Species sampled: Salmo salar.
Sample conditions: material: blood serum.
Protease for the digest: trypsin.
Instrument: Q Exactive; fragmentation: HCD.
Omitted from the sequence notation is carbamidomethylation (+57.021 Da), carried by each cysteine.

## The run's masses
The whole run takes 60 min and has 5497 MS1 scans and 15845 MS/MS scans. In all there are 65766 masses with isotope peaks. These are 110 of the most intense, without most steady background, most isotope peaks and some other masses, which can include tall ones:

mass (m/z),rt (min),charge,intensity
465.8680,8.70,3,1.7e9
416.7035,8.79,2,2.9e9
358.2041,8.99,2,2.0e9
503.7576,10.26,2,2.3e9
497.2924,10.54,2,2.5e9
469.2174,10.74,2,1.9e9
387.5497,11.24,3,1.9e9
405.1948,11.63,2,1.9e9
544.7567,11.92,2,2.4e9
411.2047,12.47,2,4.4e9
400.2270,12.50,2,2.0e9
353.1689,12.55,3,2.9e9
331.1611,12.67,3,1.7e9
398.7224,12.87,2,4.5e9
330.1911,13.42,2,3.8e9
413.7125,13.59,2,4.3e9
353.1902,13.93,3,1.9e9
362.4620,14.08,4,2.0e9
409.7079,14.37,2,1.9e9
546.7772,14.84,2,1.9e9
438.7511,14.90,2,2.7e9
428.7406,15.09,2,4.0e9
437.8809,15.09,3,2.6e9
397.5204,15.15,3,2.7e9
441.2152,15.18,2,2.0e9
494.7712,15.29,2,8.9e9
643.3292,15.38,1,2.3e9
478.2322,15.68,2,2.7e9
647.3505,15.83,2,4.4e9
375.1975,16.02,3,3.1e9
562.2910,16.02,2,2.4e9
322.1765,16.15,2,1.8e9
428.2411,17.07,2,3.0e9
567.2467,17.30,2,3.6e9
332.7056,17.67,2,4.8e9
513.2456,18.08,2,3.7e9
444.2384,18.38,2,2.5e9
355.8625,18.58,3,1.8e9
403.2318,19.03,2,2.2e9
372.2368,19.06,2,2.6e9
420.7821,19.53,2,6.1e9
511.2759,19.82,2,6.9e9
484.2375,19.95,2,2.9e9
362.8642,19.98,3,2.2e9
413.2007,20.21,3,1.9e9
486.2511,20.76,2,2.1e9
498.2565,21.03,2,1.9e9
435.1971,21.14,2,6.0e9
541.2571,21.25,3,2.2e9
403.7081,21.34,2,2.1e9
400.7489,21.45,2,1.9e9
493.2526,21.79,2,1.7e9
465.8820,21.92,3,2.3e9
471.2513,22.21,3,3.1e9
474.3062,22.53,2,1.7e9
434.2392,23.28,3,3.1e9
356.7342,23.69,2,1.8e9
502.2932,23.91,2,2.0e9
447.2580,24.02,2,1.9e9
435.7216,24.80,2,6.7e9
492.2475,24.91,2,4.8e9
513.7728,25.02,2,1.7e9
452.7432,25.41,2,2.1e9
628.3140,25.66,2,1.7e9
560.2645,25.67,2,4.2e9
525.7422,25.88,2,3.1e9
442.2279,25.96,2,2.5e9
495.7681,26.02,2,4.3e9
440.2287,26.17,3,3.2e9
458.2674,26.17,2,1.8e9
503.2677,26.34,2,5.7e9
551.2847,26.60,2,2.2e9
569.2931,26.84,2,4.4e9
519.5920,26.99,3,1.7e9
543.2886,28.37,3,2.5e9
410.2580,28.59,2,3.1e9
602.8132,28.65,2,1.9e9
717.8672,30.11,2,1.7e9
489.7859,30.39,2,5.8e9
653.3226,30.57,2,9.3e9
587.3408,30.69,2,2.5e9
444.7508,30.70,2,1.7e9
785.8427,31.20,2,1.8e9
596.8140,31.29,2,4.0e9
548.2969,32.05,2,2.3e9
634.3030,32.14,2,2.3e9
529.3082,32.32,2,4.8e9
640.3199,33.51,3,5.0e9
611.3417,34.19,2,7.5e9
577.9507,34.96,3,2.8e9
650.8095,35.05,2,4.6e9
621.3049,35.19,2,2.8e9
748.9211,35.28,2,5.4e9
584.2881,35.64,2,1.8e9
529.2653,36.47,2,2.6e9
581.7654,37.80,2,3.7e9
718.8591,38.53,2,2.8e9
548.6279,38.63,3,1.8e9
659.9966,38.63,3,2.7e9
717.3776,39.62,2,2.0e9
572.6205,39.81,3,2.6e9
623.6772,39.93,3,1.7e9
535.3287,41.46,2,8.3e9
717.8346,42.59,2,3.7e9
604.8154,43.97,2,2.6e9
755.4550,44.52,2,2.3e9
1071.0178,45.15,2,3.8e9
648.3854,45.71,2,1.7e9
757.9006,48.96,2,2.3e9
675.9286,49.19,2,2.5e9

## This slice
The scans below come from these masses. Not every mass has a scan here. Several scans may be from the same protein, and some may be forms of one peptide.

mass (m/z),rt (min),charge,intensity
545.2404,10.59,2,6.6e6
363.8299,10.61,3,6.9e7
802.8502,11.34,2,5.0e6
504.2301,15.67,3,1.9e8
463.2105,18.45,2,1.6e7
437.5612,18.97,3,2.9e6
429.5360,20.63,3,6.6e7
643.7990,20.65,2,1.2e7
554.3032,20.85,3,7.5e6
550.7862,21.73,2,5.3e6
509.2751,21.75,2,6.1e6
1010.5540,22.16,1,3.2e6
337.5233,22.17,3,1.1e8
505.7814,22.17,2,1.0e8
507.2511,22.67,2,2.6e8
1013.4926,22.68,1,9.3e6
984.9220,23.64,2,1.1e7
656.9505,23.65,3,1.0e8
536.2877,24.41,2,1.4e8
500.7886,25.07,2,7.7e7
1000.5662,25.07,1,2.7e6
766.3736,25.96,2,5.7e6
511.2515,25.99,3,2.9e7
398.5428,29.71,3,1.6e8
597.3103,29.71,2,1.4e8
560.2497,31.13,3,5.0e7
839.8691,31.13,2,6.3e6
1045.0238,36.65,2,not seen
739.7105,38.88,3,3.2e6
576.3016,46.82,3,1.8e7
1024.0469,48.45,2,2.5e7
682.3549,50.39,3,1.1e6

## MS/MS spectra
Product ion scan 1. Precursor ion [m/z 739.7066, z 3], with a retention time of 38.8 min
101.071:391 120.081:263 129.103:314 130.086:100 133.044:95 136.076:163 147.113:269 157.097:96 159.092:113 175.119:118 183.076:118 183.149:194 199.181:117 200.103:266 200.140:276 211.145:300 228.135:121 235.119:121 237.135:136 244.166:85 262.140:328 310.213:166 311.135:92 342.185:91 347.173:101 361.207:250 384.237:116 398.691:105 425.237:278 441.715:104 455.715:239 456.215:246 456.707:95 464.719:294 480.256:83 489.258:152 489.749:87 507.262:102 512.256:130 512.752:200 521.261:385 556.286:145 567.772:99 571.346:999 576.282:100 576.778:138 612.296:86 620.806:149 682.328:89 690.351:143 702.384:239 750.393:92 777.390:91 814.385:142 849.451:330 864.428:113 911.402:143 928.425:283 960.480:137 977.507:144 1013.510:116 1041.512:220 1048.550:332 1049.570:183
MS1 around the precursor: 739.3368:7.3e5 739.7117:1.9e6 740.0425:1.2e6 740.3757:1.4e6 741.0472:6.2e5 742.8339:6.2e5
Peptide call: QVRPM[Oxidation]ADNLQAQFMPLVDK (near certain)
Source protein: Type-4 ice-structuring protein LS-12 (AFP4, B9EPP5)
Identified fragments:
101.071: a1
120.081: imm(F)
129.103: y1-H2O
130.086: y1-NH3
147.113: y1
183.149: internal PL-CO
200.103: internal QA
200.140: a2
211.145: internal PL
228.135: b2
262.140: y2
310.213: internal PLV
342.185: internal MPL
347.173: internal AQF
361.207: y3
384.237: b3
398.691: b7-H2O^2
425.237: y7^2
455.715: b8-H2O^2
456.215: b8-H2O^2 M+1
464.719: b8^2
480.256: y8-H2O^2
489.258: y8^2
512.256: b9-H2O^2
512.752: b9-NH3^2
521.261: b9^2
571.346: y5
576.282: b10-H2O^2
576.778: b10-NH3^2
612.296: b11-NH3^2
620.806: b11^2
682.328: b6-NH3
702.384: y6
750.393: b7-CH4SO
814.385: b7
849.451: y7
864.428: b8-CH4SO
911.402: b8-NH3
928.425: b8
960.480: y8-NH3
977.507: y8
1041.512: b9
1048.550: y9

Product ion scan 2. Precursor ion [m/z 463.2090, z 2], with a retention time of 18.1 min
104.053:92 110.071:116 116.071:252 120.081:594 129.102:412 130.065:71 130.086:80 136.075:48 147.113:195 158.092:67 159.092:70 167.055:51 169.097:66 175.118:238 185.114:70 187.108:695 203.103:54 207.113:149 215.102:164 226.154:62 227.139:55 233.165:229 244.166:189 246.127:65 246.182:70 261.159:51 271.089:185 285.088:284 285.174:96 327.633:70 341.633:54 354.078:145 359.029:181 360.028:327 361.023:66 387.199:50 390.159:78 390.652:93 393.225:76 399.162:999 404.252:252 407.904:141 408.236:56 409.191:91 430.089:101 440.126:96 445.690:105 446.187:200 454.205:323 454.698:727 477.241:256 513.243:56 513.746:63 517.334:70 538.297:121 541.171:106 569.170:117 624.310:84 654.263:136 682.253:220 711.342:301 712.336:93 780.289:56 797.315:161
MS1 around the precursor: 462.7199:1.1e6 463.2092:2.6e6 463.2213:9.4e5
Peptide call: unknown

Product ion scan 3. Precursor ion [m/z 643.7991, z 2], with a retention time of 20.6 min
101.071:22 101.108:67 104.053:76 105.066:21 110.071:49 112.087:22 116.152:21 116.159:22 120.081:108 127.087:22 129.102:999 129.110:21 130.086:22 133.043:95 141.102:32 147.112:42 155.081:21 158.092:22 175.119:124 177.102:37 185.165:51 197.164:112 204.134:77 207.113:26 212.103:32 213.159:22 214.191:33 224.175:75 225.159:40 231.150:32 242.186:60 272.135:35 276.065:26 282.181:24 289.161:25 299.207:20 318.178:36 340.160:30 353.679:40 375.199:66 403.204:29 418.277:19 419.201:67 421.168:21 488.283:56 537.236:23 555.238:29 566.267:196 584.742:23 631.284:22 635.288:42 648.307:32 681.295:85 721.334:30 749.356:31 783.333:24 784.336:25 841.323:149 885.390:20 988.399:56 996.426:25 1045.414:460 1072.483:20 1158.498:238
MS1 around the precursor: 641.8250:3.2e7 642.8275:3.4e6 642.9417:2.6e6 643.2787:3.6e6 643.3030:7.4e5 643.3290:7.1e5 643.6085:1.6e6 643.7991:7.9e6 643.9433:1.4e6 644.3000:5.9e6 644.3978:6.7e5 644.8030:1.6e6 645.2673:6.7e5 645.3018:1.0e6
Peptide call: KLGFCDYNNR (near certain)
Source protein: Complement C1q subcomponent subunit C (C1QC, B5X3K9)
Identified fragments:
101.108: a1
112.087: imm(R-NH3)
120.081: imm(F)
133.043: imm(C(cam))
158.092: y1-NH3
175.119: y1
214.191: a2
224.175: b2-H2O
225.159: b2-NH3
242.186: b2
272.135: y2-NH3
276.065: internal CD
282.181: b3-NH3
289.161: y2
299.207: b3
403.204: y3
421.168: y6^2
566.267: y4
635.288: prec-NH3^2
681.295: y5
721.334: b6
841.323: y6
988.399: y7
1045.414: y8
1158.498: y9

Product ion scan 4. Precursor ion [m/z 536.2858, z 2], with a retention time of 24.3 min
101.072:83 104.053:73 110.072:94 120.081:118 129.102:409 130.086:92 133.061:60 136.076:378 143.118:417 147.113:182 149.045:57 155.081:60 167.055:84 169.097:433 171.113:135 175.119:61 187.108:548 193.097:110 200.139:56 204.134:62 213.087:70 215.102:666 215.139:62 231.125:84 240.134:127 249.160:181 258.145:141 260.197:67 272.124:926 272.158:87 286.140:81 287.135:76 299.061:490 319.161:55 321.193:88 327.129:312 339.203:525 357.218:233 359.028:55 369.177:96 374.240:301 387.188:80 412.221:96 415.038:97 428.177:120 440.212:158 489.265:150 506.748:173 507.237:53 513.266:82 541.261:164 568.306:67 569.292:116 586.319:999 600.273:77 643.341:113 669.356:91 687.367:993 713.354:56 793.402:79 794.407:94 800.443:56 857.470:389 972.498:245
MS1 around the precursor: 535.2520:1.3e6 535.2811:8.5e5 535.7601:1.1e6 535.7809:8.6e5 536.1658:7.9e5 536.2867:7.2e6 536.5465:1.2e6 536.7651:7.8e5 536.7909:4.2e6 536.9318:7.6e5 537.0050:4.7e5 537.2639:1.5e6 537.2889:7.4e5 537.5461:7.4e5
Peptide call: VDGITPDNLK (near certain)
Source protein: C3/C5 convertase (LOC106602980, A0A1S3RH23)
Identified fragments:
129.102: y1-H2O
130.086: y1-NH3
143.118: internal GI-CO
147.113: y1
171.113: internal GI
187.108: a2
213.087: internal PD
215.102: b2
215.139: internal IT
260.197: y2
272.124: b3
272.158: internal GIT
286.140: internal DGI
327.129: internal PDN
374.240: y3
387.188: internal DGIT
428.177: internal TPDN
440.212: internal PDNL
489.265: y4
568.306: y5-H2O
569.292: y5-NH3
586.319: y5
669.356: y6-H2O
687.367: y6
857.470: y8
972.498: y9

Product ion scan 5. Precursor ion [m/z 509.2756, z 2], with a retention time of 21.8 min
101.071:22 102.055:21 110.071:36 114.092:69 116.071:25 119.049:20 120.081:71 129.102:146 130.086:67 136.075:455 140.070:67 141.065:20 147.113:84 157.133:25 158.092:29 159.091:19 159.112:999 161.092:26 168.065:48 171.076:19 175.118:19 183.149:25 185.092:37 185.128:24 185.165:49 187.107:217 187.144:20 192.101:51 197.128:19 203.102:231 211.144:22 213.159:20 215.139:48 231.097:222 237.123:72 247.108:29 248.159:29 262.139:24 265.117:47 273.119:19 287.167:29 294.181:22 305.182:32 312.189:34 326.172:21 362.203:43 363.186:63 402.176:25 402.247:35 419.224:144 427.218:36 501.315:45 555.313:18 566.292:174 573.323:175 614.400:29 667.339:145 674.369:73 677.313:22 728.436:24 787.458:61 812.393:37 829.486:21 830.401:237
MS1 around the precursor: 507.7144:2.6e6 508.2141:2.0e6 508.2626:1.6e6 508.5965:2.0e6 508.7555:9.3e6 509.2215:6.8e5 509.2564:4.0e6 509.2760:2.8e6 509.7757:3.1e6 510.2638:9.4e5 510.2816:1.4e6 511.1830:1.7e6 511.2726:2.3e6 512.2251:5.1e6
Peptide call: TEITPLTDK (near certain)
Source protein: Type-4 ice-structuring protein LS-12 (AFP4, B9EPP5)
Identified fragments:
102.055: imm(E)
129.102: y1-H2O
130.086: y1-NH3
147.113: y1
203.102: a2
231.097: b2
262.139: y2
287.167: y5^2
294.181: internal ITP-H2O
312.189: internal ITP
326.172: b3-H2O
363.186: y3
427.218: b4-H2O
555.313: y5-H2O
573.323: y5
674.369: y6
787.458: y7
Probably mixed in: STTNLVLNR, charge 2, m/z 509.29; its peaks: y1 175.118, y3 402.247, y4 501.315, y5 614.400, y6 728.436, y7 829.486

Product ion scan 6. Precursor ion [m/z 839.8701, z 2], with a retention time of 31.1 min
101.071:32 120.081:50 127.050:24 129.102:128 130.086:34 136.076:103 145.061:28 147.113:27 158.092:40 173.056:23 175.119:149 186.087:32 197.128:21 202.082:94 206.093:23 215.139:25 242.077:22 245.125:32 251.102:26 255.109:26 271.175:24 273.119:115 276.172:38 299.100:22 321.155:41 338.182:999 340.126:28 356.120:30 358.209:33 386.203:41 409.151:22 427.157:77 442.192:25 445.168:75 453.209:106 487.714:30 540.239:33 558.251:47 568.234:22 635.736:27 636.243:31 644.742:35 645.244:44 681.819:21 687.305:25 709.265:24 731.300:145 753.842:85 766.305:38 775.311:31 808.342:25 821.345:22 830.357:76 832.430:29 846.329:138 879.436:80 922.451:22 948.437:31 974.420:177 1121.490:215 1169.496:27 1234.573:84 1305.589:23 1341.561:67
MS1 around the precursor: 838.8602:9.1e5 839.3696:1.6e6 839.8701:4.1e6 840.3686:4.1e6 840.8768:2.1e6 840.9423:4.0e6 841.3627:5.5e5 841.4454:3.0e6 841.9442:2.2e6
Peptide call: GDSGGALFKDYDDYR (near certain)
Source protein: C3/C5 convertase (LOC106602980, A0A1S3RH23)
Identified fragments:
120.081: imm(F)
136.076: imm(Y)
145.061: a2
158.092: y1-NH3
173.056: b2
175.119: y1
186.087: internal GGA
202.082: internal SGG
242.077: b3-H2O
273.119: internal SGGA
276.172: internal FK
299.100: b4-H2O
321.155: y2-NH3
338.182: y2
356.120: b5-H2O
427.157: b6-H2O
445.168: b6
453.209: y3
487.714: y7^2
540.239: b7-H2O
558.251: b7
568.234: y4
681.819: y11^2
687.305: b8-H2O
731.300: y5
753.842: y13^2
846.329: y6
948.437: b10
974.420: y7
1121.490: y8
1234.573: y9
1341.561: b13

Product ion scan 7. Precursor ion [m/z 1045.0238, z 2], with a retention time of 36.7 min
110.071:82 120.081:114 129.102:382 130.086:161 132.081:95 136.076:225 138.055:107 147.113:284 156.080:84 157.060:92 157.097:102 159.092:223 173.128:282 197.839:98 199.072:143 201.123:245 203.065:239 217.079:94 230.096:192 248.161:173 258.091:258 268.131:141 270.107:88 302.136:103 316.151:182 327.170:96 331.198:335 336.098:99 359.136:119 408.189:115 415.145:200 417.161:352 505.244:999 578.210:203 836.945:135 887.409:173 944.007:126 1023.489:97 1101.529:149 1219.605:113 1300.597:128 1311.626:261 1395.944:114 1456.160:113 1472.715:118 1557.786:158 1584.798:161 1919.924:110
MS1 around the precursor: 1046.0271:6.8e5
Peptide call: SDVDISINTRPICIPCTK (very likely)
Source protein: C3/C5 convertase (LOC106602980, A0A1S3RH23)
Identified fragments:
129.102: y1-H2O
130.086: y1-NH3
147.113: y1
203.065: b2
248.161: y2
302.136: b3
316.151: internal DIS
359.136: internal PCT
408.189: y3
417.161: b4
505.244: y4
836.945: y14^2
944.007: y16^2
1584.798: b14

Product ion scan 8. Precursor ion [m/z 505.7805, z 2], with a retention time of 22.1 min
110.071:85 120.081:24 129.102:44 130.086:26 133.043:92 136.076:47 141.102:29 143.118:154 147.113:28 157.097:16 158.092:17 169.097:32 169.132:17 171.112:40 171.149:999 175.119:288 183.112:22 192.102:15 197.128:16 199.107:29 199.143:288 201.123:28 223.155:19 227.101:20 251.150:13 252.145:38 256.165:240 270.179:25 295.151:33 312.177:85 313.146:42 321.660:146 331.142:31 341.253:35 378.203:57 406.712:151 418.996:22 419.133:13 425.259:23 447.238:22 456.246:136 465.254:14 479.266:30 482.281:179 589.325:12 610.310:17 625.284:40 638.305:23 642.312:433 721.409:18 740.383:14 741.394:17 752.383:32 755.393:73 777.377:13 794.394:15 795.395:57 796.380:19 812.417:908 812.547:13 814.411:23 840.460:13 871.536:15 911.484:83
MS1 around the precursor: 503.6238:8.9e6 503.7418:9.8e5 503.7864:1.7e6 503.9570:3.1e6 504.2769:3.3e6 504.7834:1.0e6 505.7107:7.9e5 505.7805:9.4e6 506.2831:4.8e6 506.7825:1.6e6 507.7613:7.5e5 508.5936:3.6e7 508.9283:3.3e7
Peptide call: VVGLCGLHR (near certain)
Source protein: C3/C5 convertase (LOC106602980, A0A1S3RH23)
Identified fragments:
110.071: imm(H)
129.102: internal VG-CO
133.043: imm(C(cam))
143.118: internal GL-CO
157.097: internal VG
158.092: y1-NH3
171.112: internal GL
171.149: a2
175.119: y1
199.143: b2
223.155: internal LH-CO
251.150: internal LH
256.165: b3
270.179: internal VGL
295.151: y2-NH3
312.177: y2
313.146: y5-NH3^2
321.660: y5^2
331.142: internal GLC
378.203: y6^2
406.712: y7^2
425.259: y3
456.246: y8^2
465.254: y4-NH3
482.281: y4
625.284: y5-NH3
642.312: y5
755.393: y6
795.395: y7-NH3
812.417: y7
911.484: y8

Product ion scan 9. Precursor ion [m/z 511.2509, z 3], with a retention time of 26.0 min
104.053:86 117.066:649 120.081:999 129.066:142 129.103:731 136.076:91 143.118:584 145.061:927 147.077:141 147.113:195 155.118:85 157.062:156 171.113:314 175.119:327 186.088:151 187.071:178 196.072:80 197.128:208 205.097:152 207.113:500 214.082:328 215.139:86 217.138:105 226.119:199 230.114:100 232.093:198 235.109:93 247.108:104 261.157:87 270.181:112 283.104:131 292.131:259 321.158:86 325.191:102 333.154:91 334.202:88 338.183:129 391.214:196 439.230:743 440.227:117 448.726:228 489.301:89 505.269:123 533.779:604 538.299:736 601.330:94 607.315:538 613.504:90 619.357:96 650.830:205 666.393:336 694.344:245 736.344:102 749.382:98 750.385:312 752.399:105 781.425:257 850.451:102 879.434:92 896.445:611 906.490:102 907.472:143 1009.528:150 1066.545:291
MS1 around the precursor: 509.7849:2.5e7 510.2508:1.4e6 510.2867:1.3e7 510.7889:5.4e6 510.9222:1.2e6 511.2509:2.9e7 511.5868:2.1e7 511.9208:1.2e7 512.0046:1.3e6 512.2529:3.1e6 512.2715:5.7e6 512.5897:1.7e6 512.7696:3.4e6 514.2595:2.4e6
Peptide call: SGSSFGIDDKVTYR (very likely)
Source protein: C3/C5 convertase (LOC106602980, A0A1S3RH23)
Identified fragments:
117.066: a2
120.081: imm(F)
136.076: imm(Y)
143.118: internal GI-CO
145.061: b2
171.113: internal GI
175.119: y1
205.097: internal FG
207.113: internal SF-CO
214.082: b3-H2O
232.093: b3
235.109: internal SF
292.131: internal SFG
321.158: y2-NH3
325.191: y5-NH3^2
338.183: y2
391.214: y6^2
439.230: y3
448.726: y7^2
505.269: y8^2
533.779: y9^2
538.299: y4
607.315: y10^2
650.830: y11^2
666.393: y5
694.344: y12^2
781.425: y6
896.445: y7
1009.528: y8
1066.545: y9

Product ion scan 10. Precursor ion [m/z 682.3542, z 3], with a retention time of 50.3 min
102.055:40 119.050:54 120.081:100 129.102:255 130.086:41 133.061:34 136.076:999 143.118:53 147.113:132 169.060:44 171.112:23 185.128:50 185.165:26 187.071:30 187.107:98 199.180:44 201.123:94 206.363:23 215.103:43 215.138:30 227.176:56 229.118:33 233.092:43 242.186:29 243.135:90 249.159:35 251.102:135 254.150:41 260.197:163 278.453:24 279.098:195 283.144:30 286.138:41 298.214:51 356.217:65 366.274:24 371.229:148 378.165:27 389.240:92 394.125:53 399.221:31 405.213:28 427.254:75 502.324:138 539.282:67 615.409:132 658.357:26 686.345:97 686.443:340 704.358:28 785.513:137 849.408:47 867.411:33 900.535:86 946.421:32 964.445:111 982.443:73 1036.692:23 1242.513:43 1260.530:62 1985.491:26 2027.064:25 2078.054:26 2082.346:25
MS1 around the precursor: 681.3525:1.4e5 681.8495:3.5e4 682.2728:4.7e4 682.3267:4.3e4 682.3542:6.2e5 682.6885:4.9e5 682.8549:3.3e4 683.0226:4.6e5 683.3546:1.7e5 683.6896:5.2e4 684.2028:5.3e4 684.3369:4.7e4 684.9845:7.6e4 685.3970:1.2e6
Peptide call: EGIKEFYDYDVALIELK (near certain)
Source protein: C3/C5 convertase (LOC106602980, A0A1S3RH23)
Identified fragments:
102.055: a1
120.081: imm(F)
129.102: y1-H2O
130.086: y1-NH3
136.076: imm(Y)
143.118: internal GI-CO
147.113: y1
169.060: b2-H2O
171.112: internal GI
185.128: internal AL
187.071: b2
187.107: internal DV-CO
199.180: internal LI-CO
215.103: internal DV
215.138: internal IE-CO
227.176: internal LI
242.186: y2-H2O
243.135: internal IE
251.102: internal YD-CO
260.197: y2
279.098: internal YD
286.138: internal DVA
298.214: internal ALI
356.217: internal LIE
371.229: y3-H2O
378.165: internal YDV
389.240: y3
394.125: internal DYD
399.221: internal DVAL
405.213: internal KEF
427.254: internal ALIE
502.324: y4
539.282: b5-H2O
615.409: y5
686.345: b6-H2O
686.443: y6
704.358: b6
785.513: y7
849.408: b7-H2O
867.411: b7
900.535: y8
964.445: b8-H2O
982.443: b8
1242.513: b10-H2O
1260.530: b10

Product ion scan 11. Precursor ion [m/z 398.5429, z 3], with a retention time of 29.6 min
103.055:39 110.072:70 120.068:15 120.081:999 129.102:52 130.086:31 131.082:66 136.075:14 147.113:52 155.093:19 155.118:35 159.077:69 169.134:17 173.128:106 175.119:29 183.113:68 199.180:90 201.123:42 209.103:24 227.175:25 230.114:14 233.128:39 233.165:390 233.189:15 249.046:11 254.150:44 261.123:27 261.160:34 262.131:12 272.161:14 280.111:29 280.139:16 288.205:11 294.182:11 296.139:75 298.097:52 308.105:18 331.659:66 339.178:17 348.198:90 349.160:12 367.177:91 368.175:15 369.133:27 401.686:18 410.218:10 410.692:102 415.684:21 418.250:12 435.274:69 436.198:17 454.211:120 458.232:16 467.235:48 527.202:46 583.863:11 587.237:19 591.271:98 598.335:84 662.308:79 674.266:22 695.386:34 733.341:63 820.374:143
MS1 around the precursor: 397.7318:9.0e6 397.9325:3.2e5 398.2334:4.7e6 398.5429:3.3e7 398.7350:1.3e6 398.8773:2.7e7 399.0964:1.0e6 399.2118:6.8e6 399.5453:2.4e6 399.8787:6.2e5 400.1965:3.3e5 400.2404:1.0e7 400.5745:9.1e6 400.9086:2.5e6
Peptide call: FILSAAHCFK (near certain)
Source protein: C3/C5 convertase (LOC106602980, A0A1S3RH23)
Identified fragments:
110.072: imm(H)
120.081: imm(F)
129.102: y1-H2O
130.086: y1-NH3
131.082: internal SA-CO
147.113: y1
159.077: internal SA
173.128: internal LS-CO
183.113: internal LS-H2O
199.180: internal IL-CO
201.123: internal LS
209.103: internal AH
227.175: internal IL
230.114: internal SAA
233.165: a2
254.150: internal LSA-H2O
261.160: b2
272.161: internal LSA
280.111: internal CF-CO
280.139: internal AAH
294.182: y2
296.139: y4^2
298.097: internal HC
308.105: internal CF
331.659: y5^2
367.177: y6^2
369.133: internal AHC
401.686: y7-H2O^2
410.692: y7^2
454.211: y3
458.232: y8-H2O^2
467.235: y8^2
591.271: y4
662.308: y5
733.341: y6
820.374: y7

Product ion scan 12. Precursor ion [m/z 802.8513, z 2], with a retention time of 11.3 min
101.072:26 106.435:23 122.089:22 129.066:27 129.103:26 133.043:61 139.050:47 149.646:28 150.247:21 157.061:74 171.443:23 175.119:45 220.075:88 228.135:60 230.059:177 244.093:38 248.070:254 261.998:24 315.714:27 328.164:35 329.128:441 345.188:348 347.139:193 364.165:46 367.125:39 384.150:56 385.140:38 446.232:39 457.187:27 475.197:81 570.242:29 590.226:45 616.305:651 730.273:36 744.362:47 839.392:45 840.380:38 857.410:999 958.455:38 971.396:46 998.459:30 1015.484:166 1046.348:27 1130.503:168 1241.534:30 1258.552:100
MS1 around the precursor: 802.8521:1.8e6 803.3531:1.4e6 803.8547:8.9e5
Peptide call: CSVQDGTP[Oxidation]GAP[Oxidation]GTP[Oxidation]GR (likely)
Source protein: Complement C1q subcomponent subunit C (C1QC, B5X3K9), if the peptide is right
Identified fragments:
101.072: imm(Q)
129.066: internal GA
133.043: a1
175.119: y1
220.075: a2
228.135: internal VQ
230.059: b2-H2O
244.093: internal QD
248.070: b2
328.164: y3-NH3
329.128: b3-H2O
345.188: y3
347.139: b3
446.232: y4
457.187: b4-H2O
475.197: b4
590.226: b5
616.305: y6
730.273: b7-H2O
744.362: y8
839.392: y9-H2O
840.380: y9-NH3
857.410: y9
958.455: y10
971.396: b10-H2O
998.459: y11-NH3
1015.484: y11
1130.503: y12
1241.534: y13-NH3
1258.552: y13

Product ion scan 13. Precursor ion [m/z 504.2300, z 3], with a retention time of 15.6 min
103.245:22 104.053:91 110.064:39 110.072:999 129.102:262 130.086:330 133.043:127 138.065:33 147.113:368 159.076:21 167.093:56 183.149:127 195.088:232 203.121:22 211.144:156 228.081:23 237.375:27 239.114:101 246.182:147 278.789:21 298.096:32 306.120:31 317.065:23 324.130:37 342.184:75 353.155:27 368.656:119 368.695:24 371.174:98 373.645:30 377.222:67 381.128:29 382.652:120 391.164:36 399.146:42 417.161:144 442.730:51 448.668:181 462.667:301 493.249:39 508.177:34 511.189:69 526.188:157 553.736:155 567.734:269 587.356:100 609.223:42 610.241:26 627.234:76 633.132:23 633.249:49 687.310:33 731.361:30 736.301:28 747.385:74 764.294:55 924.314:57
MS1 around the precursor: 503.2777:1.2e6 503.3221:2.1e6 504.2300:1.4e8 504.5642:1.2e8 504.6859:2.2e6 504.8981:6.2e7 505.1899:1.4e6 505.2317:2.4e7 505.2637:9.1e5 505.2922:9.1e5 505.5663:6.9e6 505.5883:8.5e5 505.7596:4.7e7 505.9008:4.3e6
Peptide call: HGESDTHCPLMVK (near certain)
Source protein: Transthyretin (ttr, A0A1S3KJI0)
Identified fragments:
104.053: imm(M)
110.072: imm(H)
129.102: y1-H2O
130.086: y1-NH3
133.043: imm(C(cam))
147.113: y1
167.093: a2
183.149: internal PL-CO
195.088: b2
211.144: internal PL
239.114: internal TH
246.182: y2
298.096: internal HC
306.120: b3-H2O
324.130: b3
342.184: internal PLM
371.174: internal CPL
373.645: b7-H2O^2
377.222: y3
382.652: b7^2
399.146: internal THC
442.730: y7^2
462.667: b8^2
493.249: y8^2
508.177: b5-H2O
511.189: b9^2
526.188: b5
567.734: b10^2
587.356: y5
609.223: b6-H2O
627.234: b6
633.249: b11^2
687.310: y12^2
736.301: a7
747.385: y6
764.294: b7
924.314: b8

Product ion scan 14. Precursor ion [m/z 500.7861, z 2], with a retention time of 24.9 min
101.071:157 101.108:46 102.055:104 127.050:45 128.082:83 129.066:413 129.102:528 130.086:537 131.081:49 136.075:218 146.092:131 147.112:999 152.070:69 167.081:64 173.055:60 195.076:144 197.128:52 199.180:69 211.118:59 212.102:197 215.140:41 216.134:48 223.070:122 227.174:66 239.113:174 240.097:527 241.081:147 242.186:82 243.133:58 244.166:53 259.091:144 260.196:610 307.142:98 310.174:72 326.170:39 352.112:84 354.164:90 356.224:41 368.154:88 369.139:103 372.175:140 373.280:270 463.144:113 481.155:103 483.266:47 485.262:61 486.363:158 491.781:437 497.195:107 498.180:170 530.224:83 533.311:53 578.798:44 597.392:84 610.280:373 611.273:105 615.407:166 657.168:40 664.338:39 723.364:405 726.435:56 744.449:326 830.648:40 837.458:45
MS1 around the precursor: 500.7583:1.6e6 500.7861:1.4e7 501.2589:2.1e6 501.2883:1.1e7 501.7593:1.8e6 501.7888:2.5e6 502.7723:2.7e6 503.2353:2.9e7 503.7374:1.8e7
Peptide call: QQEELLLK (near certain)
Source protein: C3/C5 convertase (LOC106602980, A0A1S3RH23)
Identified fragments:
101.071: a1
101.108: imm(K)
102.055: imm(E)
129.102: y1-H2O
130.086: y1-NH3
147.112: y1
199.180: internal LL-CO
215.140: internal EL-CO
227.174: internal LL
239.113: b2-H2O
240.097: b2-NH3
241.081: internal EE-H2O
242.186: y2-H2O
243.133: internal EL
259.091: internal EE
260.196: y2
354.164: internal EEL-H2O
368.154: b3-H2O
369.139: b3-NH3
372.175: internal EEL
373.280: y3
485.262: internal EELL
486.363: y4
491.781: prec-H2O^2
497.195: b4-H2O
498.180: b4-NH3
597.392: y5-H2O
610.280: b5-H2O
615.407: y5
723.364: b6-H2O
726.435: y6-H2O
744.449: y6

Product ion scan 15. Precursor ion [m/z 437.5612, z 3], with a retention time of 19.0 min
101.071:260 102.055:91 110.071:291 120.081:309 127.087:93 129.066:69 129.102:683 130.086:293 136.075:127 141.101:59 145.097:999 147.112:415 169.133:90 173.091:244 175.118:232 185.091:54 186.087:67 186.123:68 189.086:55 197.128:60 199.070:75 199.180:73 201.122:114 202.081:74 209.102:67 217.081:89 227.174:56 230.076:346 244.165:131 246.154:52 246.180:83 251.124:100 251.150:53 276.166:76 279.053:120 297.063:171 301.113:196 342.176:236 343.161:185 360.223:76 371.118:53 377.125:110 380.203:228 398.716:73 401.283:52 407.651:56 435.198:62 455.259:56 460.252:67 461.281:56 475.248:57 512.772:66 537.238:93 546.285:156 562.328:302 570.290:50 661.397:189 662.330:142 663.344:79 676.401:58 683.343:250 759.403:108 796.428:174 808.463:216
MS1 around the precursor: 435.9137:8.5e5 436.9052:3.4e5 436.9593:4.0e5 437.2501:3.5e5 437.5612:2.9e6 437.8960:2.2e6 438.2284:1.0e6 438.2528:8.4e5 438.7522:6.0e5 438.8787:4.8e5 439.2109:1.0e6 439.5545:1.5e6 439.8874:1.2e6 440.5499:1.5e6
Peptide call: TANDIIHADNVK (near certain)
Source protein: Moesin isoform X1 (LOC106567791, A0A1S3LQ61)
Identified fragments:
110.071: imm(H)
129.102: y1-H2O
130.086: y1-NH3
145.097: a2
147.112: y1
173.091: b2
246.180: y2
301.113: internal AND
342.176: y6^2
343.161: internal NDI
360.223: y3
398.716: y7^2
455.259: y8^2
475.248: y4
512.772: y9^2
546.285: y5
683.343: y6
796.428: y7

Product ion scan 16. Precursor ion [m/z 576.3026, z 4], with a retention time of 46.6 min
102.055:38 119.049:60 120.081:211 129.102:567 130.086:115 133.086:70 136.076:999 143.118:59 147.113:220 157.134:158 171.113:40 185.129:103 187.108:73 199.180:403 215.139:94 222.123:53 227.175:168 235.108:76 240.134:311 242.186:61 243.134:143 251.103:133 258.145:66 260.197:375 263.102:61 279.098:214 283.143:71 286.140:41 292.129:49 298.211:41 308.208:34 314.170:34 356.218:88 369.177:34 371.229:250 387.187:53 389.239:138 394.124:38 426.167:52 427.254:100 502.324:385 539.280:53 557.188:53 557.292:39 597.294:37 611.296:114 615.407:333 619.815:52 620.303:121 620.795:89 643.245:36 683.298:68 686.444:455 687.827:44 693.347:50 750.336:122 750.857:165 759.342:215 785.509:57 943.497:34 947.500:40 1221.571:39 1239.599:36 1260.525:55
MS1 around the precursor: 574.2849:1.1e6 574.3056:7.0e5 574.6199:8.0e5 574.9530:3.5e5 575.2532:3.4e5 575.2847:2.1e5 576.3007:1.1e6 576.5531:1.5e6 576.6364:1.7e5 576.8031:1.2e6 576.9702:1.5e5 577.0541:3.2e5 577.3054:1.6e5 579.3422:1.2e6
Relative to scan 10, the neutral mass is about 257.14 Da heavier. Recurring here: scan 10's y1, y2, y3, y4, y5, y6 and y7. Shifted by that mass: scan 10's b8 to 1239.599 (b10 here).
Peptide call: EKEGIKEFYDYDVALIELK (near certain)
Source protein: C3/C5 convertase (LOC106602980, A0A1S3RH23)
Identified fragments:
102.055: a1
120.081: imm(F)
129.102: y1-H2O
130.086: y1-NH3
136.076: imm(Y)
143.118: internal GI-CO
147.113: y1
157.134: internal AL-CO
171.113: internal GI
185.129: internal AL
199.180: internal LI-CO
215.139: internal IE-CO
227.175: internal LI
240.134: b2-H2O
242.186: y2-H2O
243.134: internal IE
251.103: internal YD-CO
258.145: b2
260.197: y2
279.098: internal YD
286.140: internal DVA
298.211: internal ALI
308.208: y5^2
356.218: internal LIE
369.177: b3-H2O
371.229: y3-H2O
387.187: b3
389.239: y3
394.124: internal DYD
426.167: internal FYD
427.254: internal ALIE
502.324: y4
539.280: b5-H2O
557.188: internal YDYD
557.292: b5
611.296: b10-H2O^2
615.407: y5
620.303: b10^2
686.444: y6
750.336: b12-H2O^2
759.342: b12^2
785.509: y7
1221.571: b10-H2O
1239.599: b10

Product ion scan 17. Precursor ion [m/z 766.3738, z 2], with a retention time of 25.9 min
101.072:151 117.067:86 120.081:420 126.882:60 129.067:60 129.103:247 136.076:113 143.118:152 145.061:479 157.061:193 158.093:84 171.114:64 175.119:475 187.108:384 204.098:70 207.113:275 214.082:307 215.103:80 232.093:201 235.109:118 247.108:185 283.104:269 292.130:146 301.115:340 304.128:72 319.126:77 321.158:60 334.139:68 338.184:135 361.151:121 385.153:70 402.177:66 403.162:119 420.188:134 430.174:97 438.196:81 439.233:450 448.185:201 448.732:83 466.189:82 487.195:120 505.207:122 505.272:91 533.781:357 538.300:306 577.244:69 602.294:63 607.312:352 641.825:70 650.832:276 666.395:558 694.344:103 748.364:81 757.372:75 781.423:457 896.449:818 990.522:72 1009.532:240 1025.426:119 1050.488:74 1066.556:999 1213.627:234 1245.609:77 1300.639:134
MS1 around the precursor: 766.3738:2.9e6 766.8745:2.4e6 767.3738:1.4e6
Same neutral mass as scan 9, in a different charge state and at about the same time. Recurring here: scan 9's y7^2, y8, y8^2, y9, y9^2, y10^2, y11^2 and y12^2.
Peptide call: SGSSFGIDDKVTYR (very likely)
Source protein: C3/C5 convertase (LOC106602980, A0A1S3RH23)
Identified fragments:
117.067: a2
120.081: imm(F)
136.076: imm(Y)
143.118: internal GI-CO
145.061: b2
158.093: y1-NH3
171.114: internal GI
175.119: y1
204.098: a3
207.113: internal SF-CO
214.082: b3-H2O
232.093: b3
235.109: internal SF
292.130: internal SFG
301.115: b4-H2O
319.126: b4
321.158: y2-NH3
338.184: y2
439.233: y3
448.185: b5-H2O
448.732: y7^2
466.189: b5
505.207: b6-H2O
505.272: y8^2
533.781: y9^2
538.300: y4
607.312: y10^2
641.825: y11-H2O^2
650.832: y11^2
666.395: y5
694.344: y12^2
757.372: prec-H2O^2
781.423: y6
896.449: y7
1009.532: y8
1066.556: y9
1213.627: y10

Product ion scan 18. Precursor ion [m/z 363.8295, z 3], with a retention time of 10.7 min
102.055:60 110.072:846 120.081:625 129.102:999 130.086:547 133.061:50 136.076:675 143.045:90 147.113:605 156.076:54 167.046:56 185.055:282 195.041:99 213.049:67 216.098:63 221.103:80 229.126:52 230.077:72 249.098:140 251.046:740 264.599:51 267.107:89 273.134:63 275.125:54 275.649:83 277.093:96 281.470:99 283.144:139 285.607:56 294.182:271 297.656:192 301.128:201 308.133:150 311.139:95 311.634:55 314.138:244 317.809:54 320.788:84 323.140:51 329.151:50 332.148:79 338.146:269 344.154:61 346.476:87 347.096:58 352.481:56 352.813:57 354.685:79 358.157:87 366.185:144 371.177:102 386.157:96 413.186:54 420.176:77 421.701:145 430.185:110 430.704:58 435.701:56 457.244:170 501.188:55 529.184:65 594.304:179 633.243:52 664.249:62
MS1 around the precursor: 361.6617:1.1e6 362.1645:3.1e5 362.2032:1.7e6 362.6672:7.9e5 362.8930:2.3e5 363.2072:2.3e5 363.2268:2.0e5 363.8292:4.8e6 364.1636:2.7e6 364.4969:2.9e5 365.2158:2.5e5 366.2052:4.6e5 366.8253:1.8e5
Peptide call: DNEHHYFK (near certain)
Source protein: C3/C5 convertase (LOC106602980, A0A1S3RH23)
Identified fragments:
102.055: imm(E)
110.072: imm(H)
120.081: imm(F)
129.102: y1-H2O
130.086: y1-NH3
136.076: imm(Y)
147.113: y1
213.049: b2-NH3
229.126: y3^2
230.077: b2
249.098: internal EH-H2O
267.107: internal EH
273.134: internal HY-CO
275.125: internal HH
283.144: internal YF-CO
294.182: y2
297.656: y4^2
301.128: internal HY
311.139: internal YF
358.157: prec-NH3^3
366.185: y5^2
421.701: y6-H2O^2
430.704: y6^2
457.244: y3
594.304: y4
633.243: b5

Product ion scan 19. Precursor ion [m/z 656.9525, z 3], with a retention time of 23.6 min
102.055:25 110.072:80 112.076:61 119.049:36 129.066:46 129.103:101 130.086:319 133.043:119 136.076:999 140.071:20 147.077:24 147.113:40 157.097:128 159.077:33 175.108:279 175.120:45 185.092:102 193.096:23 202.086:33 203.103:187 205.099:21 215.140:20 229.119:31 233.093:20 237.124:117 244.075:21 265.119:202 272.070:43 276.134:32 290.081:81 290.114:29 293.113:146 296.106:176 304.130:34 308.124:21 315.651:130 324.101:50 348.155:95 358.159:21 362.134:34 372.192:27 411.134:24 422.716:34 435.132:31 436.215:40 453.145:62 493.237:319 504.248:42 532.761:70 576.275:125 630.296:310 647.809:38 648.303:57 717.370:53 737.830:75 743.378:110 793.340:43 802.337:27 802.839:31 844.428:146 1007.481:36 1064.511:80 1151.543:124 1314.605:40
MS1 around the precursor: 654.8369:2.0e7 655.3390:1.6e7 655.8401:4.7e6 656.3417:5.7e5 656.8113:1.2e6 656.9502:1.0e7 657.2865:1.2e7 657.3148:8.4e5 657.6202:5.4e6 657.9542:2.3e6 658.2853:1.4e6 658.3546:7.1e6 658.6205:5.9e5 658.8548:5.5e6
Peptide call: TTYECYSGYTLHGSSSR (near certain)
Source protein: C3/C5 convertase (LOC106602980, A0A1S3RH23)
Identified fragments:
102.055: imm(E)
110.072: imm(H)
133.043: imm(C(cam))
136.076: imm(Y)
175.108: a2
175.120: y1
185.092: b2-H2O
203.103: b2
215.140: internal TL
237.124: internal TY-CO
265.119: internal TY
272.070: internal EC-H2O
290.081: internal EC
290.114: internal YSG-H2O
293.113: internal YE
296.106: internal CY-CO
308.124: internal YSG
315.651: y6^2
324.101: internal CY
348.155: b3-H2O
372.192: y7^2
411.134: internal CYS
422.716: y8^2
435.132: internal YEC-H2O
436.215: y4
453.145: internal YEC
493.237: y5
504.248: y9^2
532.761: y10^2
576.275: y11^2
630.296: y6
737.830: y13^2
743.378: y7
793.340: y14-H2O^2
802.337: y14^2
802.839: y14^2 M+1
844.428: y8
1007.481: y9
1064.511: y10
1151.543: y11
1314.605: y12

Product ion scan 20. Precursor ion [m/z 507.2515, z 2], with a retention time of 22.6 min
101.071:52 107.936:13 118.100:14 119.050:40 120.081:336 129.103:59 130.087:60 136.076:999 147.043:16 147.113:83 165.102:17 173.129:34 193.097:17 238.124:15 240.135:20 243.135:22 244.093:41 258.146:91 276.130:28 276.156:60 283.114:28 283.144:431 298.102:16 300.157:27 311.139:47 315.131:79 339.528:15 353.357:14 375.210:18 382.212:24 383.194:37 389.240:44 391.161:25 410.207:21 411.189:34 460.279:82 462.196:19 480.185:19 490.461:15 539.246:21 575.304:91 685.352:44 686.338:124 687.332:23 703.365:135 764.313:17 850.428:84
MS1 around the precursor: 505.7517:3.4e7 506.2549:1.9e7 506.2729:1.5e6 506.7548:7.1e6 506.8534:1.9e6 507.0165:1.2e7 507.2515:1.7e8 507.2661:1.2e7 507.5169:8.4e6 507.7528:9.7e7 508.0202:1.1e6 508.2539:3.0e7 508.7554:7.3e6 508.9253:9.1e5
Peptide call: YFQDAIEK (near certain)
Source protein: Type-4 ice-structuring protein LS-12 (AFP4, B9EPP5)
Identified fragments:
101.071: imm(Q)
120.081: imm(F)
129.103: y1-H2O
130.087: y1-NH3
136.076: imm(Y)
147.113: y1
243.135: internal IE
244.093: internal QD
258.146: y2-H2O
276.156: y2
283.144: a2
300.157: internal DAI
311.139: b2
315.131: internal QDA
389.240: y3
391.161: internal FQD
460.279: y4
462.196: internal FQDA
575.304: y5
685.352: y6-H2O
686.338: y6-NH3
703.365: y6
850.428: y7

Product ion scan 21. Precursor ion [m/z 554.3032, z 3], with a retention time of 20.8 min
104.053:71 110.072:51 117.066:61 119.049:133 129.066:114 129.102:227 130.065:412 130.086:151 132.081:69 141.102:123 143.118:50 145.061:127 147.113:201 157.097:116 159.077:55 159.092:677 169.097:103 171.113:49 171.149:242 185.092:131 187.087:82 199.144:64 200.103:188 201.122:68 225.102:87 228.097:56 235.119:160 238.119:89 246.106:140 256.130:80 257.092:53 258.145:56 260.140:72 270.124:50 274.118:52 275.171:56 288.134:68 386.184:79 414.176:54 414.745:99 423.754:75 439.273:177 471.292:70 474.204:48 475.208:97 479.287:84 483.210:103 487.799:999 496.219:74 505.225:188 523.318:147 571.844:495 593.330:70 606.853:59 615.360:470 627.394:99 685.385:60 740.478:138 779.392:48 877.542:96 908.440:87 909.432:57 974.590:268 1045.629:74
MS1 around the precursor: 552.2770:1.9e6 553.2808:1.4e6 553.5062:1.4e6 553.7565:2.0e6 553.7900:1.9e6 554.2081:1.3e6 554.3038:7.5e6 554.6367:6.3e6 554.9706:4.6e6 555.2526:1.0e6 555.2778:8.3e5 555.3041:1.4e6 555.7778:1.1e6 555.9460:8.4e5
Peptide call: SGTWSPAPHIRPVQK (near certain)
Source protein: C3/C5 convertase (LOC106602980, A0A1S3RH23)
Identified fragments:
110.072: imm(H)
117.066: a2
129.102: y1-H2O
130.086: y1-NH3
141.102: internal PA-CO
145.061: b2
147.113: y1
157.097: internal SP-CO
159.077: internal GT
159.092: imm(W)
169.097: internal PA
185.092: internal SP
228.097: b3-H2O
235.119: internal PH
238.119: internal SPA-H2O
246.106: b3
256.130: internal SPA
258.145: y2-NH3
260.140: internal TW-CO
270.124: internal TW-H2O
274.118: internal WS
275.171: y2
288.134: internal TW
414.176: b4-H2O
439.273: y7^2
471.292: y4
479.287: y8-NH3^2
487.799: y8^2
523.318: y9^2
571.844: y10^2
615.360: y11^2
627.394: y5
740.478: y6
877.542: y7
974.590: y8
1045.629: y9

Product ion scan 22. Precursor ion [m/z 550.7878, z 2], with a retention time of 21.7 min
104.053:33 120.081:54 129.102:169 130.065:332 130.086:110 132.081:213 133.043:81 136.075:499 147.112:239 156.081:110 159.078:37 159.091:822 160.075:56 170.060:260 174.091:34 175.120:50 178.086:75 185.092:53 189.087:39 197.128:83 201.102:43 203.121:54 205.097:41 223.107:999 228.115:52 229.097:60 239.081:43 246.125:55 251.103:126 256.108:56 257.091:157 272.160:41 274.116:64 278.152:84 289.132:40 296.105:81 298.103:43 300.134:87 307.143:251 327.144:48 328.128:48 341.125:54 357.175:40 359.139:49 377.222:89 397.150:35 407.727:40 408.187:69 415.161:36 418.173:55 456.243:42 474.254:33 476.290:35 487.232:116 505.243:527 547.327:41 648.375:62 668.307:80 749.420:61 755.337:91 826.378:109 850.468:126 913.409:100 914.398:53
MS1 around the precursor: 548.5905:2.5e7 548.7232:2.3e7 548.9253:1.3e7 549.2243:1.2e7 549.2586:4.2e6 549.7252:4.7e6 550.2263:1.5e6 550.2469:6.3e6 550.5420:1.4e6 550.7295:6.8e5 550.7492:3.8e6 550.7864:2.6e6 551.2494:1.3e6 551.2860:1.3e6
Peptide call: SYTTTAVVMK (near certain)
Source protein: Transthyretin (ttr, A0A1S3KJI0)
Identified fragments:
104.053: imm(M)
129.102: y1-H2O
130.086: y1-NH3
136.075: imm(Y)
147.112: y1
223.107: a2
251.103: b2
272.160: internal TAV
278.152: y2
377.222: y3
476.290: y4
547.327: y5
648.375: y6
749.420: y7
850.468: y8

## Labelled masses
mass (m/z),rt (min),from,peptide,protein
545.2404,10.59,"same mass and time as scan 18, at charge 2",DNEHHYFK,C3/C5 convertase (A0A1S3RH23)
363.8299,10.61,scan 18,DNEHHYFK,C3/C5 convertase (A0A1S3RH23)
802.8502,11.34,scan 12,CSVQDGTP[Oxidation]GAP[Oxidation]GTP[Oxidation]GR (uncertain),"C1QC, if the peptide is right"
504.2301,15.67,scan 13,HGESDTHCPLMVK,ttr
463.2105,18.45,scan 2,no label,-
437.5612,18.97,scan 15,TANDIIHADNVK,Moesin isoform X1 (A0A1S3LQ61)
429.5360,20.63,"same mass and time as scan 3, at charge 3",KLGFCDYNNR,C1QC
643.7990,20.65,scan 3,KLGFCDYNNR,C1QC
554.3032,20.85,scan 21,SGTWSPAPHIRPVQK,C3/C5 convertase (A0A1S3RH23)
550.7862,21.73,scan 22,SYTTTAVVMK,ttr
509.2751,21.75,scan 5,TEITPLTDK,AFP4
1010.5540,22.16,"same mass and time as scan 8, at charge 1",VVGLCGLHR,C3/C5 convertase (A0A1S3RH23)
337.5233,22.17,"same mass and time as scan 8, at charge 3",VVGLCGLHR,C3/C5 convertase (A0A1S3RH23)
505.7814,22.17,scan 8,VVGLCGLHR,C3/C5 convertase (A0A1S3RH23)
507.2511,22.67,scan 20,YFQDAIEK,AFP4
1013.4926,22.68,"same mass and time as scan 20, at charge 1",YFQDAIEK,AFP4
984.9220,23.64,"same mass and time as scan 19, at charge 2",TTYECYSGYTLHGSSSR,C3/C5 convertase (A0A1S3RH23)
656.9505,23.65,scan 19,TTYECYSGYTLHGSSSR,C3/C5 convertase (A0A1S3RH23)
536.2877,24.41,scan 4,VDGITPDNLK,C3/C5 convertase (A0A1S3RH23)
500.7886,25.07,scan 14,QQEELLLK,C3/C5 convertase (A0A1S3RH23)
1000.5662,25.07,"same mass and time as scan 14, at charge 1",QQEELLLK,C3/C5 convertase (A0A1S3RH23)
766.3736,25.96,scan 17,SGSSFGIDDKVTYR,C3/C5 convertase (A0A1S3RH23)
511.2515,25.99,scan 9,SGSSFGIDDKVTYR,C3/C5 convertase (A0A1S3RH23)
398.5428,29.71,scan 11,FILSAAHCFK,C3/C5 convertase (A0A1S3RH23)
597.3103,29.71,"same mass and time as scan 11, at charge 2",FILSAAHCFK,C3/C5 convertase (A0A1S3RH23)
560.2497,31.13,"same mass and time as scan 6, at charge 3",GDSGGALFKDYDDYR,C3/C5 convertase (A0A1S3RH23)
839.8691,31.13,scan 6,GDSGGALFKDYDDYR,C3/C5 convertase (A0A1S3RH23)
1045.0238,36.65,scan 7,SDVDISINTRPICIPCTK,C3/C5 convertase (A0A1S3RH23)
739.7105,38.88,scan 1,QVRPM[Oxidation]ADNLQAQFMPLVDK,AFP4
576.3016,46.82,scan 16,EKEGIKEFYDYDVALIELK,C3/C5 convertase (A0A1S3RH23)
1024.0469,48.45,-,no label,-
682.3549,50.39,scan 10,EGIKEFYDYDVALIELK,C3/C5 convertase (A0A1S3RH23)

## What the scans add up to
- Scans 1, 5 and 20: 3 peptides of Type-4 ice-structuring protein LS-12 (AFP4, B9EPP5). These scans cover residues 37-44, 63-71 and 93-111 of its 145 residues.
- Scans 4, 6, 7, 8, 9, 10, 11, 14, 16, 17, 18, 19 and 21: 12 peptides of C3/C5 convertase (LOC106602980, A0A1S3RH23). These scans cover residues 75-89, 119-135, 172-185, 439-446, 466-474, 515-524, 559-595, 612-619, 662-671 and 695-709 of its 772 residues.
- Scans 13 and 22: 2 peptides of Transthyretin (ttr, A0A1S3KJI0). These scans cover residues 25-37 and 137-146 of its 149 residues.